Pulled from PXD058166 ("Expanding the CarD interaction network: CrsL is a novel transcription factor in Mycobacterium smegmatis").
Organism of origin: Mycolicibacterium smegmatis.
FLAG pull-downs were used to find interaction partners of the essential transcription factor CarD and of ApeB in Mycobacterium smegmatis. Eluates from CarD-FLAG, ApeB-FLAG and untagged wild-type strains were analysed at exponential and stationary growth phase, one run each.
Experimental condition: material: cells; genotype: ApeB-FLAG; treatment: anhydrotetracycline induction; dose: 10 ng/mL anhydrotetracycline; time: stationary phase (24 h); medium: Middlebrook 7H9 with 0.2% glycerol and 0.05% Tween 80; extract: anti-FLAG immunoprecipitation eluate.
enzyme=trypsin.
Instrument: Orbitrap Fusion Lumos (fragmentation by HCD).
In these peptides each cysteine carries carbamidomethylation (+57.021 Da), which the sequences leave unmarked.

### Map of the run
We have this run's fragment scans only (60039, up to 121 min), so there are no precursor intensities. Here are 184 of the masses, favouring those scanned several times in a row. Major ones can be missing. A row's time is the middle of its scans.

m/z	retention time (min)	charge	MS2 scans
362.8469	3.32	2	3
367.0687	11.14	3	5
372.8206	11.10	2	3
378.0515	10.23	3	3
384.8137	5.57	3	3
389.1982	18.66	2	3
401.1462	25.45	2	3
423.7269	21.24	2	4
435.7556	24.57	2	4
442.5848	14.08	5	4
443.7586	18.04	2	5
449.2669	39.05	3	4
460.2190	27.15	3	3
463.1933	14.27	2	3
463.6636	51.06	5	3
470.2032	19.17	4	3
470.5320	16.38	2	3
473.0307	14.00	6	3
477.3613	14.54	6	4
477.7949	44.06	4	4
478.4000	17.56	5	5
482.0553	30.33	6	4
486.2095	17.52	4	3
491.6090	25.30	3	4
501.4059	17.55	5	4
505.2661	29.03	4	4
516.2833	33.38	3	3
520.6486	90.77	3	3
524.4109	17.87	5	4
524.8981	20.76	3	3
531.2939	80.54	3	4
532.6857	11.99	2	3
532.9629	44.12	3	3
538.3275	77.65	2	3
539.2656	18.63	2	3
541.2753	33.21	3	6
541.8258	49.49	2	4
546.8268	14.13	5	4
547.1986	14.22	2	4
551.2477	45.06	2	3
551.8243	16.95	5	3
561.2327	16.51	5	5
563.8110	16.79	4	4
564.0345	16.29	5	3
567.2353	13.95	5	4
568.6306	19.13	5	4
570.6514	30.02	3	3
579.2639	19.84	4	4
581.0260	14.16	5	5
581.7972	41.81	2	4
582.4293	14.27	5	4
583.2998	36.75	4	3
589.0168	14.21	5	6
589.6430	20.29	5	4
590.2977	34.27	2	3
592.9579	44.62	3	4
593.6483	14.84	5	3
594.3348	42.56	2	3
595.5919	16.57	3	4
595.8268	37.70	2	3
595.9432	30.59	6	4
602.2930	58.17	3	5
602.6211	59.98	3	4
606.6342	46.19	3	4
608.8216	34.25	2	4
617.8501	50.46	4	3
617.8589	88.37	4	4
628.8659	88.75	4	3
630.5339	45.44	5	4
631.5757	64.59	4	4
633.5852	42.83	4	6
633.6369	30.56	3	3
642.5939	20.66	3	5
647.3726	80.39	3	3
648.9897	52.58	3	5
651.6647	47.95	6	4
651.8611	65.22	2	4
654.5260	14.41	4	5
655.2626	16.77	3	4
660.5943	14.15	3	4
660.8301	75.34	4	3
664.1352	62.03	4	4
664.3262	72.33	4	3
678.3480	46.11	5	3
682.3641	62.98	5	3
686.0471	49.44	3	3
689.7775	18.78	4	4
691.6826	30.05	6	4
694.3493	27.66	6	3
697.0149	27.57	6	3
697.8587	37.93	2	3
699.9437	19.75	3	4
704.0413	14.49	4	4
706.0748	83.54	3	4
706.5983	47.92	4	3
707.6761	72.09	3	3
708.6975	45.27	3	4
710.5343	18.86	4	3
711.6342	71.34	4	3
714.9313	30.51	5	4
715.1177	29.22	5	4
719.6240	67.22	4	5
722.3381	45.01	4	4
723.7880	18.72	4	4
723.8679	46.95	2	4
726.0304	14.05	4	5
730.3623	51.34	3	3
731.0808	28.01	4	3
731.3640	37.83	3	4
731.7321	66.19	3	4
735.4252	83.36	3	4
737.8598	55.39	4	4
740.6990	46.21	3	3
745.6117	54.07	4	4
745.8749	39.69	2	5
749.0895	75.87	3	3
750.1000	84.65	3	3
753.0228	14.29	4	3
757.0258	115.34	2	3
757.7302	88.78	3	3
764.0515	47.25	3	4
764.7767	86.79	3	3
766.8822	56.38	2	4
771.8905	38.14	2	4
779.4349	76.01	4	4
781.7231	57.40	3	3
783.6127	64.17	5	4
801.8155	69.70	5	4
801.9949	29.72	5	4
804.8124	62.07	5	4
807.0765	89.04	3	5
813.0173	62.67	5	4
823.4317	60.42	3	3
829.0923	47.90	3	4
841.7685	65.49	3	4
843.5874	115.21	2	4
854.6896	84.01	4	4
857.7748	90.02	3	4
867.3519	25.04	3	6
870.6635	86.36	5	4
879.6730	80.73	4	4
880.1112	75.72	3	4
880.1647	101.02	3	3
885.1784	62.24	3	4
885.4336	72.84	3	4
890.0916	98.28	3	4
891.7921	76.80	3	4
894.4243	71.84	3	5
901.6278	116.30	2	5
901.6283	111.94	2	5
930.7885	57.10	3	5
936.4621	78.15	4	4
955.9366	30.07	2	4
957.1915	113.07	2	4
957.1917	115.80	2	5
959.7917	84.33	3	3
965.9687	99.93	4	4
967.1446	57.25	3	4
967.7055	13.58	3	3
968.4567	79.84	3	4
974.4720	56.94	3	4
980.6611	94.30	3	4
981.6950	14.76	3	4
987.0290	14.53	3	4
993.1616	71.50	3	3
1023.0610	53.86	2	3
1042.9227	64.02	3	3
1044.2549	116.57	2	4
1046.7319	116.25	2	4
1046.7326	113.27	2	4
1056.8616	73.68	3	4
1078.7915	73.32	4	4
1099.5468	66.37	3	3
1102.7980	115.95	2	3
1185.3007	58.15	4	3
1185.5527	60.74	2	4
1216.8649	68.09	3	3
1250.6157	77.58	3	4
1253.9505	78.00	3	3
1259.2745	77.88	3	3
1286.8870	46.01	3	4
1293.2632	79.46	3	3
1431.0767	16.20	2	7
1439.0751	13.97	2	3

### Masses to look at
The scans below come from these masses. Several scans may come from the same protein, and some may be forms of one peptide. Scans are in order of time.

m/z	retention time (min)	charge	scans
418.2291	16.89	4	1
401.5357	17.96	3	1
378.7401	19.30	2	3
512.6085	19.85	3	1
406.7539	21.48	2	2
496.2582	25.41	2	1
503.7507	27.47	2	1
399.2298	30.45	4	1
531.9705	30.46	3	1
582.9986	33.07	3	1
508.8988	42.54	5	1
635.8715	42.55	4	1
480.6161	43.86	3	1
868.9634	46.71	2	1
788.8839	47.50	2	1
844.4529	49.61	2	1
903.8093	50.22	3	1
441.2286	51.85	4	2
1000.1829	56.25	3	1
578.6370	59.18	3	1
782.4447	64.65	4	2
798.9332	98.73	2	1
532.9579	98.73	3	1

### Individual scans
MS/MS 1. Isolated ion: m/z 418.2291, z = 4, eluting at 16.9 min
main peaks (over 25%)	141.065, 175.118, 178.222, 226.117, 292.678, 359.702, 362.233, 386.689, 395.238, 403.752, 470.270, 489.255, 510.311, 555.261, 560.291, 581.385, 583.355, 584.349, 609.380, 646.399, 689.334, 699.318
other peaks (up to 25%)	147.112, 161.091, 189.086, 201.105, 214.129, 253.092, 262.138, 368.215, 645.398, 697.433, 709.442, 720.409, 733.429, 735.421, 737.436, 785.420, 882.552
Ion assignments: y1 (175.118), int PAG (226.117), y6^2 (292.678), y5-NH3 (470.270), y10^2 (510.311), y6 (584.349), y7 (697.433), y9 (882.552)
ID: ADPMVHHGKLPAGIAR
Conf.: 0.90
Protein: Monoacylglycerol lipase (MSMEG_0220, A0QNZ7)

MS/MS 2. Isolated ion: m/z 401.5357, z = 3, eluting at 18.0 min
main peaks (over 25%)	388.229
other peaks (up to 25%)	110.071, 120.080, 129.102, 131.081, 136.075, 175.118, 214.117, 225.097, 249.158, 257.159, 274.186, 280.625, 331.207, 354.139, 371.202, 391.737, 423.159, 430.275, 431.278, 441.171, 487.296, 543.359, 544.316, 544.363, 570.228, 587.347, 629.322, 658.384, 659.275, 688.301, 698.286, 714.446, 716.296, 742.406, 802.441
Ion assignments: H immonium (110.071), F immonium (120.080), y1 (175.118), int GVG (214.117), int HS (225.097), y2-NH3 (257.159), y2 (274.186), y3 (331.207), b3 (354.139), y4-NH3 (371.202), y4 (388.229), b4-H2O (423.159), b4 (441.171), y5 (487.296), y6 (544.316), b5-H2O (570.228), b6 (659.275), a7 (688.301), b7-H2O (698.286), b7 (716.296)
ID: SEHSFAGVGGVR
Conf.: 0.99
Protein: Monoacylglycerol lipase (MSMEG_0220, A0QNZ7)

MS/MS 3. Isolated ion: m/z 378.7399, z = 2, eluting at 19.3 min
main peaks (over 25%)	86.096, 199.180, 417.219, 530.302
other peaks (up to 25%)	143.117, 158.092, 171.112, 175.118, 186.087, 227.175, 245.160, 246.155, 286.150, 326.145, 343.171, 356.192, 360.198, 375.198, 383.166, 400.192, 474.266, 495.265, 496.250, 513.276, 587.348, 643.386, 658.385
Ion assignments: L/I immonium (86.096), int AV-CO (143.117), y1-NH3 (158.092), int AV (171.112), y1 (175.118), int NA (186.087), a2 (199.180), b2 (227.175), y2 (246.155), y3-NH3 (343.171), int AVNA (356.192), y3 (360.198), y5-NH3 (513.276), y5 (530.302), y6 (643.386)
ID: LIAVNAR
Conf.: 0.80
Protein: Short-chain dehydrogenase/reductase SDR (MSMEI_6527, I7FVK1), if the peptide is right

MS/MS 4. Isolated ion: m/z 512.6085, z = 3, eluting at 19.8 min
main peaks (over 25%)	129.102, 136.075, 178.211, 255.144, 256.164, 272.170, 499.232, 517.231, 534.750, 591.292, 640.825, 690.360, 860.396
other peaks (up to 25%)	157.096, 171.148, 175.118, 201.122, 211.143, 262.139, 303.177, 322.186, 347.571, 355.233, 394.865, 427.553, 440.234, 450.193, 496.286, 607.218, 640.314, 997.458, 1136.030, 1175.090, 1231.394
Ion assignments: a2 (129.102), Y immonium (136.075), b2 (157.096), y1 (175.118), b3 (256.164), y3 (303.177), int LAH (322.186), b4 (355.233), y12^3 (427.553), y4 (440.234), y9^2 (499.232), y10^2 (534.750), y11^2 (591.292), y6 (640.314), y12^2 (640.825), y13^2 (690.360), y8 (860.396), y9 (997.458)
ID: GVVVLAHGYAEHAGR
Conf.: 0.99
Protein: Monoacylglycerol lipase (MSMEG_0220, A0QNZ7)

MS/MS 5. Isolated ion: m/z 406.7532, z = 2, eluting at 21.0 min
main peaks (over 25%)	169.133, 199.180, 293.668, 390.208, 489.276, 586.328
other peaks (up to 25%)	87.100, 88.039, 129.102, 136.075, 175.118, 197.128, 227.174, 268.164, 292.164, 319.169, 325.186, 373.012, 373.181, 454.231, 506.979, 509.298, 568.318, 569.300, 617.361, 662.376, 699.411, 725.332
Ion assignments: int PV-CO (169.133), y1 (175.118), int PV (197.128), a2 (199.180), b2 (227.174), int PVA (268.164), y6^2 (293.668), y3 (319.169), int PVAG (325.186), y4-NH3 (373.181), y4 (390.208), y5 (489.276), y6-H2O (568.318), y6-NH3 (569.300), y6 (586.328), y7 (699.411)
ID: LIPVAGSR
Conf.: 0.99
Protein: Monoacylglycerol lipase (MSMEG_0220, A0QNZ7)

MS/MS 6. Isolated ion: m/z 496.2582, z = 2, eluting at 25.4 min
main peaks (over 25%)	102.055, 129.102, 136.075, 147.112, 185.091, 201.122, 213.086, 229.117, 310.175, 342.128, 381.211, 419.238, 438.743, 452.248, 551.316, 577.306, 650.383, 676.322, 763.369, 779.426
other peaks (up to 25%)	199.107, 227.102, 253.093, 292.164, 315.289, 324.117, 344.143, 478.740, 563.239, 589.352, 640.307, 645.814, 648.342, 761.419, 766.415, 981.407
Ion assignments: E immonium (102.055), y1-H2O (129.102), Y immonium (136.075), y1 (147.112), a2 (185.091), int PE-CO (199.107), int EV-CO (201.122), b2 (213.086), int PE (227.102), int EV (229.117), y2-H2O (292.164), y2 (310.175), b3-H2O (324.117), b3 (342.128), y3 (381.211), y8^2 (438.743), y4 (452.248), y5 (551.316), y6 (650.383), y7-H2O (761.419), y7 (779.426)
ID: DPEVVAAYK
Conf.: 0.99
Protein: Monoacylglycerol lipase (MSMEG_0220, A0QNZ7)

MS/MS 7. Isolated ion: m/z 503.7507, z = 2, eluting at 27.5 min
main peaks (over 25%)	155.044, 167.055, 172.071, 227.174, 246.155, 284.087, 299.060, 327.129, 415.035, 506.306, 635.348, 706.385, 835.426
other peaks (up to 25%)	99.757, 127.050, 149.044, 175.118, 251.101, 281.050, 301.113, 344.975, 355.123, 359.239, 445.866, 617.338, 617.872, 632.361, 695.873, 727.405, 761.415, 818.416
Ion assignments: b2-NH3 (155.044), b2 (172.071), y1 (175.118), y2 (246.155), b3-NH3 (284.087), b3 (301.113), b4-NH3 (355.123), y3 (359.239), y4 (506.306), y5-H2O (617.338), y5 (635.348), y6 (706.385), y7 (835.426)
ID: GNEAEFLAR
Conf.: 0.99
Protein: Lumazine-binding protein (MSMEG_0767, A0QQI5)

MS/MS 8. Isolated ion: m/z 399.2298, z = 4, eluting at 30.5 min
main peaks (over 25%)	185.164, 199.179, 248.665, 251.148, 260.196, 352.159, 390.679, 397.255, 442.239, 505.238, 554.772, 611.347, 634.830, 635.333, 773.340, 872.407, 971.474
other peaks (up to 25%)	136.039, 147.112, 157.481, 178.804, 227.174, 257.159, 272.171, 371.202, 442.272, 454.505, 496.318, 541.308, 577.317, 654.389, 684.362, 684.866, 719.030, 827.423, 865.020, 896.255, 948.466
Ion assignments: y1 (147.112), a2 (199.179), b2 (227.174), y4^2 (248.665), y2 (260.196), int DVH (352.159), int VDR (371.202), y3 (397.255), int DRVA (442.239), y4 (496.318), y10^2 (577.317), y5 (611.347), y11^2 (634.830), y11^2 13C (635.333), y12^2 (684.362), y12^2 13C (684.866), y7 (827.423)
ID: LLVDRVASEDVHLK
Conf.: 0.99
Protein: Monoacylglycerol lipase (MSMEG_0220, A0QNZ7)

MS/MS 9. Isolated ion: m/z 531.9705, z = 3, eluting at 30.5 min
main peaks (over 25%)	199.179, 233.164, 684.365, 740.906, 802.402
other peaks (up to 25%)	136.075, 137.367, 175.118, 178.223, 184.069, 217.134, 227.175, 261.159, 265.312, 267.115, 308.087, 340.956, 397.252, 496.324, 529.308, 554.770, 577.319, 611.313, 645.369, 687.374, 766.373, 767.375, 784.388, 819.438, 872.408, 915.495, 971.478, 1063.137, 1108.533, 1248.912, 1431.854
The same neutral mass as scan 8, at another charge and at about the same time. Recurring here: that scan's b2, y3, y4, y10^2 and y12^2.
Ion assignments: a2 (199.179), b2 (227.175), y3 (397.252), y4 (496.324), y10^2 (577.319), y12^2 (684.365), y13^2 (740.906)
ID: LLVDRVASEDVHLK
Conf.: 0.90
Protein: Monoacylglycerol lipase (MSMEG_0220, A0QNZ7)

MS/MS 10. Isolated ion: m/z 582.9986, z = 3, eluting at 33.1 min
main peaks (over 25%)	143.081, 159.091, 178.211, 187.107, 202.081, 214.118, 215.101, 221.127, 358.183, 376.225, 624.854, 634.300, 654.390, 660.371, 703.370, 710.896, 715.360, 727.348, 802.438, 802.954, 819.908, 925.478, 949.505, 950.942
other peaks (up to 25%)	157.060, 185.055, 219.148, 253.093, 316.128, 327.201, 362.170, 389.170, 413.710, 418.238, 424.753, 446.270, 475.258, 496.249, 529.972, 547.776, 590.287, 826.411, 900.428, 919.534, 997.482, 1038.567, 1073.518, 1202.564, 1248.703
Ion assignments: b2 (143.081), b3 (214.118), b4 (327.201), y7^2 (413.710), y3 (418.238), y5 (590.287), y11^2 (624.854), y12^2 (660.371), y13^2 (710.896), y6 (727.348), y15^2 (802.954), y7 (826.411), y8 (925.478), y9 (1038.567), y11 (1248.703)
ID: AAALTAPLLVVHGDKDR
Conf.: 0.99
Protein: Monoacylglycerol lipase (MSMEG_0220, A0QNZ7)

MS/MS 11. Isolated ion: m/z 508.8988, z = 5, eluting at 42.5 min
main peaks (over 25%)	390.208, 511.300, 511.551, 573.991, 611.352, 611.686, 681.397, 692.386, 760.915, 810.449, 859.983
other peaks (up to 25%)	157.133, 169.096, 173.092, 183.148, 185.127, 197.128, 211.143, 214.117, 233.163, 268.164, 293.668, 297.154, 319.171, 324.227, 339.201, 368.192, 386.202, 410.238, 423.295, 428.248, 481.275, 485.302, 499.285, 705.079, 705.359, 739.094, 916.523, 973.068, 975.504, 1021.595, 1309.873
Compared with scan 10, this peptide measures about 793.48 Da heavier. The peaks in common include that scan's b3. Shifted by that mass, divided by the ion's charge: scan 10's y7^2 to 810.449 (y15^2 here), y11^2 to 1021.595 (y19^2 here).
Ion assignments: int AL-CO (157.133), int AP (169.096), int TA (173.092), int PL-CO (183.148), int AL (185.127), int PV (197.128), int PL (211.143), b3 (214.117), int PVA (268.164), y6^2 (293.668), y3 (319.171), int PLL (324.227), y4 (390.208), b5-H2O (410.238), int PLLV (423.295), b5 (428.248), b6-H2O (481.275), b6 (499.285), y17^3 (611.352), y17^3 13C (611.686), y19^3 (681.397), y13^2 (692.386), y20^3 (705.079), y14^2 (760.915), y15^2 (810.449), y16^2 (859.983), y17^2 (916.523), y18^2 (973.068), y19^2 (1021.595)
ID: AAALTAPLLVVHGDKDRLIPVAGSR
Conf.: 0.99
Protein: Monoacylglycerol lipase (MSMEG_0220, A0QNZ7)

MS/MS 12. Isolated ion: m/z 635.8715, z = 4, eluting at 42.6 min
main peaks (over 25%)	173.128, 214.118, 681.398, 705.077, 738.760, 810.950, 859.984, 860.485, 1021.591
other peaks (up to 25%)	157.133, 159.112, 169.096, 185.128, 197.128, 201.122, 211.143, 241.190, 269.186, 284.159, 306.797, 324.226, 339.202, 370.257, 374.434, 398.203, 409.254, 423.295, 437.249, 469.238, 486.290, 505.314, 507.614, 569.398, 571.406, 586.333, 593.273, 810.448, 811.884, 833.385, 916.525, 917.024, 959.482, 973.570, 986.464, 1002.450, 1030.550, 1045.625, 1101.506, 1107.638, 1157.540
The same neutral mass as scan 11, in a different charge state and at about the same time. Shared peaks include scan 11's b3, y15^2, y16^2, y17^2, y19^2, y19^3 and y20^3.
Ion assignments: int AL-CO (157.133), int AP (169.096), int AL (185.128), int PV (197.128), int PL (211.143), b3 (214.118), int PLL (324.226), int PLLV (423.295), y14^3 (507.614), y6 (586.333), y19^3 (681.398), y20^3 (705.077), y21^3 (738.760), y15^2 (810.448), y15^2 13C (810.950), y16^2 (859.984), y16^2 13C (860.485), y17^2 (916.525), y17^2 13C (917.024), y19^2 (1021.591), y21^2 (1107.638)
ID: AAALTAPLLVVHGDKDRLIPVAGSR
Conf.: 0.90
Protein: Monoacylglycerol lipase (MSMEG_0220, A0QNZ7)

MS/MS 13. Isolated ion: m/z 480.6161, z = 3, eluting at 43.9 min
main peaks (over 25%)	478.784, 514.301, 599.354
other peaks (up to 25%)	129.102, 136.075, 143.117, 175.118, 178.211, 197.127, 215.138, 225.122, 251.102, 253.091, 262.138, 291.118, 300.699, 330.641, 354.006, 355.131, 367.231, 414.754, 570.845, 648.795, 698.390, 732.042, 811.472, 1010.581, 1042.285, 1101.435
Ion assignments: y1 (175.118), a2 (215.138), b2-H2O (225.122), y5^2 (300.699), y7^2 (414.754), y8^2 (478.784), y9^2 (514.301), y10^2 (570.845), y11^2 (599.354), y6-NH3 (698.390), y7-NH3 (811.472)
ID: ELGLAQLDRVGLR
Conf.: 0.99
Protein: ABC transporter, ATP-binding protein GluA (MSMEG_6911, A0R7H1)

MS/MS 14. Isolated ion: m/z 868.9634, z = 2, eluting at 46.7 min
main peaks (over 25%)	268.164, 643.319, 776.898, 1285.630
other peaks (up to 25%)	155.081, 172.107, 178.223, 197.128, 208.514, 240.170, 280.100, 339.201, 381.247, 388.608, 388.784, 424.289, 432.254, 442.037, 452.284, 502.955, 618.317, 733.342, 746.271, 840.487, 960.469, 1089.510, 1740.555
Ion assignments: int PG (155.081), int PV (197.128), int PGI (268.164), b4 (339.201), a5 (424.289), y4 (432.254), b5 (452.284), y6 (618.317), y12^2 (643.319), y7 (733.342), y15^2 (776.898), y9 (960.469), y10 (1089.510), y12 (1285.630)
ID: LAPGIPVENLDADAVSR
Conf.: 0.99
Protein: Monoacylglycerol lipase (MSMEG_0220, A0QNZ7)

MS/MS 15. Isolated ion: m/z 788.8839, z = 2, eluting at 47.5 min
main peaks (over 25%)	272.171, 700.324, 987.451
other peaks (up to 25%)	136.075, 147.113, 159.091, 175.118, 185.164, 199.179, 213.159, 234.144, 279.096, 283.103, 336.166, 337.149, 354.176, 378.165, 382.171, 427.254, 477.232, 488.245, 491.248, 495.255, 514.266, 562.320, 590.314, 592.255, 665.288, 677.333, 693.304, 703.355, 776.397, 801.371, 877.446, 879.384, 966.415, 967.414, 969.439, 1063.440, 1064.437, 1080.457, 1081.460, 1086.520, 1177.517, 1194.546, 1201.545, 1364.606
Ion assignments: Y immonium (136.075), W immonium (159.091), y1 (175.118), a2 (185.164), b2 (213.159), y2 (272.171), int YD (279.096), int VYD (378.165), int VYDV (477.232), y4 (488.245), b4 (491.248), a5 (562.320), b5 (590.314), y6 (700.324), b6 (776.397), y7 (801.371), b7 (877.446), y8-H2O (969.439), y8 (987.451), y9 (1086.520), y10 (1201.545), y11 (1364.606)
ID: IVYDVWTPDTDPR
Conf.: 0.99
Protein: Monoacylglycerol lipase (MSMEG_0220, A0QNZ7)

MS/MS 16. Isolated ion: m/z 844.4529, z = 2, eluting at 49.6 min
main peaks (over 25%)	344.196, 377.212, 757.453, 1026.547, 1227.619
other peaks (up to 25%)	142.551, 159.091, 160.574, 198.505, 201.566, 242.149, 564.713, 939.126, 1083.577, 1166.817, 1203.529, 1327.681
Ion assignments: b3-H2O (344.196), y3 (377.212), y7 (757.453), y10 (1026.547), y11 (1083.577), y13 (1227.619)
ID: ITFVGSGPGDPGLLTTR
Conf.: 0.90
Protein: Uroporphyrin-III C-methyltransferase/uroporphyrinogen-III synthase (MSMEI_0929, I7G4G9)

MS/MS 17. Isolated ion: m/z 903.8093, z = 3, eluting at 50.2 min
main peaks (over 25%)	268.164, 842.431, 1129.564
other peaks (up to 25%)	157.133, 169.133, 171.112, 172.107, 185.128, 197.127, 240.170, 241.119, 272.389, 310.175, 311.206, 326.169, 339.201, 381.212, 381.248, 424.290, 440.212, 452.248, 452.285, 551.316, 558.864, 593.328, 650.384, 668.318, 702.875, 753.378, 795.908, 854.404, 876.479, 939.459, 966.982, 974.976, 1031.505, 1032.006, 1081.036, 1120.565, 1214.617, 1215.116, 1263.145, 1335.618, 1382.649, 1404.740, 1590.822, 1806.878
Compared with scan 14, this peptide measures about 972.49 Da heavier. The peaks in common include scan 14's b4 and b5. Shifted by that mass, divided by the ion's charge: that scan's y4 to 1404.740 (y13 here), y12^2 to 1129.564 (y21^2 here), y15^2 to 1263.145 (y24^2 here).
Ion assignments: a2 (157.133), int PV-CO (169.133), int GI (171.112), b2 (185.128), int PV (197.127), int PGI (268.164), y2 (310.175), a4 (311.206), int PVE (326.169), b4 (339.201), y3 (381.212), a5 (424.290), int PVEN (440.212), y4 (452.248), b5 (452.285), y5 (551.316), int PGIPVE (593.328), y6 (650.384), int PVENLD (668.318), y13^2 (702.875), y15^2 (795.908), y24^3 (842.431), y8 (876.479), y18^2 (966.982), y19^2 (1031.505), y19^2 13C (1032.006), y20^2 (1081.036), y21^2 (1129.564), y23^2 (1214.617), y23^2 13C (1215.116), y24^2 (1263.145), y13 (1404.740)
ID: LAPGIPVENLDADAVSRDPEVVAAYK
Conf.: 0.99
Protein: Monoacylglycerol lipase (MSMEG_0220, A0QNZ7)

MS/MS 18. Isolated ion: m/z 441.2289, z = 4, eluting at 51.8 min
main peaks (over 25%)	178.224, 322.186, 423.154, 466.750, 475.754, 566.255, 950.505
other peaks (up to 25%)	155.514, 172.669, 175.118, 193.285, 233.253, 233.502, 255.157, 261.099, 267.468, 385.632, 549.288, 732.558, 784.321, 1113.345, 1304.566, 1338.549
Ion assignments: y1 (175.118), y2 (322.186), b8-H2O^2 (466.750), b8^2 (475.754), b9^2 (549.288), y4 (566.255), b8 (950.505)
ID: VHLRDLSEFVEDFR
Conf.: 0.90
Protein: Monoacylglycerol lipase (MSMEG_0220, A0QNZ7)

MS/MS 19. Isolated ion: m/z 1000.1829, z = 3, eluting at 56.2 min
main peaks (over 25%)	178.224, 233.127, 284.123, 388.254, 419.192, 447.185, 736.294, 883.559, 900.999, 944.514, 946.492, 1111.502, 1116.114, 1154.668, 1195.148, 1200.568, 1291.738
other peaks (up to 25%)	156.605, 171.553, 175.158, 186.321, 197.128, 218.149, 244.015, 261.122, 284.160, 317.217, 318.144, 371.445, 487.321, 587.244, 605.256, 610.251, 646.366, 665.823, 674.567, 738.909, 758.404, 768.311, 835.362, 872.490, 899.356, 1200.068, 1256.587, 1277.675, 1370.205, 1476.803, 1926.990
Ion assignments: int PV (197.128), y2 (218.149), a2 (233.127), b2 (261.122), int PGE (284.123), int VSP (284.160), y3 (317.217), b3 (318.144), y4 (388.254), a4 (419.192), b4 (447.185), y5 (487.321), int PGEYSA (605.256), b5 (610.251), y13^2 (646.366), y15^2 (738.909), b7 (768.311), y18^2 (872.490), y9 (883.559), b8 (899.356), y19^2 (900.999), y20^2 (944.514), b10 (1111.502), y23^2 (1116.114), y12 (1154.668), y25^2 (1195.148), b24^2 (1200.068), b24^2 13C (1200.568), y13 (1291.738), y15 (1476.803)
ID: YPGEYSAMVLSGPAVNAHDGVSPVLVAVAK
Conf.: 0.99
Protein: Monoacylglycerol lipase (MSMEG_0220, A0QNZ7)

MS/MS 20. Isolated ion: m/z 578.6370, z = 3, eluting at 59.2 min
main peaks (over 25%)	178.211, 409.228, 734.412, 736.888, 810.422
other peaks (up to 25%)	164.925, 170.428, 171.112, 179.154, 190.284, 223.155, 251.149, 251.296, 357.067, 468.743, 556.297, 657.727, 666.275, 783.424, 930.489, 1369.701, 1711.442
Ion assignments: b2 (171.112), y3 (409.228), y4 (556.297), y6 (783.424), y7 (930.489)
ID: IGMVFQQFNLFPHR
Conf.: 0.90
Protein: ABC transporter, ATP-binding protein GluA (MSMEG_6911, A0R7H1)

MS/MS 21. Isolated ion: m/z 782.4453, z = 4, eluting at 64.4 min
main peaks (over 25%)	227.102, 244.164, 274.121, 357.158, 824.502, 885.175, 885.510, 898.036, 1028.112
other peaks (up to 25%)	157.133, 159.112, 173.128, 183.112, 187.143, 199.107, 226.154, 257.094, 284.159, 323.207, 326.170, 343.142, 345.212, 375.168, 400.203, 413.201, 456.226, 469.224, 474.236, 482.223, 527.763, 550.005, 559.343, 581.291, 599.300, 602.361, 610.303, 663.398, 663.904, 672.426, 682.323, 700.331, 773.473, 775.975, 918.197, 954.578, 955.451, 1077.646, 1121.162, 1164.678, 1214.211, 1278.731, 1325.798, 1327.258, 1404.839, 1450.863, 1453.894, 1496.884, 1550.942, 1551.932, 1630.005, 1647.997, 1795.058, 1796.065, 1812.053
Ion assignments: none
ID: unassigned

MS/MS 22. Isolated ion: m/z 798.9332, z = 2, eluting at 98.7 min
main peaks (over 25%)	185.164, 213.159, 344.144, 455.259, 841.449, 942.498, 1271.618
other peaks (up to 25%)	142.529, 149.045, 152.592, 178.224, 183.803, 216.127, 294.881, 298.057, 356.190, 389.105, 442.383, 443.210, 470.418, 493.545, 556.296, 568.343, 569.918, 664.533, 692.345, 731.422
Ion assignments: a2 (185.164), b2 (213.159), int LDD (344.144), y3 (356.190), int VLDD (443.210), y4 (455.259), b5 (556.296), y5 (568.343), y7 (841.449), y8 (942.498), y11 (1271.618)
ID: LVLDDVTSWIVSHL
Conf.: 0.99
Protein: Monoacylglycerol lipase (MSMEG_0220, A0QNZ7)

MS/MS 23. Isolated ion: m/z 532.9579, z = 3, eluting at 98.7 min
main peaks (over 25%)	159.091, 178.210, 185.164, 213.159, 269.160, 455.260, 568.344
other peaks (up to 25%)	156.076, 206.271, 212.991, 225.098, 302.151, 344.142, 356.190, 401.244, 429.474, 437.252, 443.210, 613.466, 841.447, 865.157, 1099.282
The same neutral mass as scan 22, at another charge and at about the same time. Shared peaks include scan 22's b2, y3, y4, y5 and y7.
Ion assignments: W immonium (159.091), a2 (185.164), b2 (213.159), int SH (225.098), y2 (269.160), int LDD (344.142), y3 (356.190), y4-H2O (437.252), int VLDD (443.210), y4 (455.260), y5 (568.344), y7 (841.447)
ID: LVLDDVTSWIVSHL
Conf.: 0.90
Protein: Monoacylglycerol lipase (MSMEG_0220, A0QNZ7)

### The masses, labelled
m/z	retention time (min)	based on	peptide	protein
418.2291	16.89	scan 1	ADPMVHHGKLPAGIAR	MSMEG_0220
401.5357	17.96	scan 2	SEHSFAGVGGVR	MSMEG_0220
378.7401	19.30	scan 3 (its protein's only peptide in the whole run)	LIAVNAR (uncertain)	Short-chain dehydrogenase/reductase SDR (I7FVK1), if the peptide is right (rests on one peptide)
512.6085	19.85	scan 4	GVVVLAHGYAEHAGR	MSMEG_0220
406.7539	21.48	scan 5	LIPVAGSR	MSMEG_0220
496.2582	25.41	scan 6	DPEVVAAYK	MSMEG_0220
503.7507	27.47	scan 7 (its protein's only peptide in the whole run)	GNEAEFLAR	Lumazine-binding protein (A0QQI5) (rests on one peptide)
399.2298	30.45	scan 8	LLVDRVASEDVHLK	MSMEG_0220
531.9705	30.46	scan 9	LLVDRVASEDVHLK	MSMEG_0220
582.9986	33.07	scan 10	AAALTAPLLVVHGDKDR	MSMEG_0220
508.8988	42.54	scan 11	AAALTAPLLVVHGDKDRLIPVAGSR	MSMEG_0220
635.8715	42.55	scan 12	AAALTAPLLVVHGDKDRLIPVAGSR	MSMEG_0220
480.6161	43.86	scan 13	ELGLAQLDRVGLR	ABC transporter, ATP-binding protein GluA (A0R7H1)
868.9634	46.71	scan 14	LAPGIPVENLDADAVSR	MSMEG_0220
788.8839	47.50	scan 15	IVYDVWTPDTDPR	MSMEG_0220
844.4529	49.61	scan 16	ITFVGSGPGDPGLLTTR	Uroporphyrin-III C-methyltransferase/uroporphyrinogen-III synthase (I7G4G9)
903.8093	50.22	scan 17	LAPGIPVENLDADAVSRDPEVVAAYK	MSMEG_0220
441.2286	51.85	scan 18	VHLRDLSEFVEDFR	MSMEG_0220
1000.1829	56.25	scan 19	YPGEYSAMVLSGPAVNAHDGVSPVLVAVAK	MSMEG_0220
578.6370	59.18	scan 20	IGMVFQQFNLFPHR	ABC transporter, ATP-binding protein GluA (A0R7H1)
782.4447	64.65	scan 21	unlabelled	-
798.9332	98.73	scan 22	LVLDDVTSWIVSHL	MSMEG_0220
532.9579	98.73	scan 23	LVLDDVTSWIVSHL	MSMEG_0220

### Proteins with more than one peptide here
- Scans 1, 2, 4, 5, 6, 8, 9, 10, 11, 12, 14, 15, 17, 18, 19, 22 and 23: 14 peptides of Monoacylglycerol lipase (MSMEG_0220, A0QNZ7). These scans cover residues 7-46, 77-90, 124-153, 158-199, 212-250 and 267-280 of its 280 residues.
- Scans 13 and 20: 2 peptides of ABC transporter, ATP-binding protein GluA (MSMEG_6911, A0R7H1). These scans cover residues 84-97 and 120-132 of its 245 residues.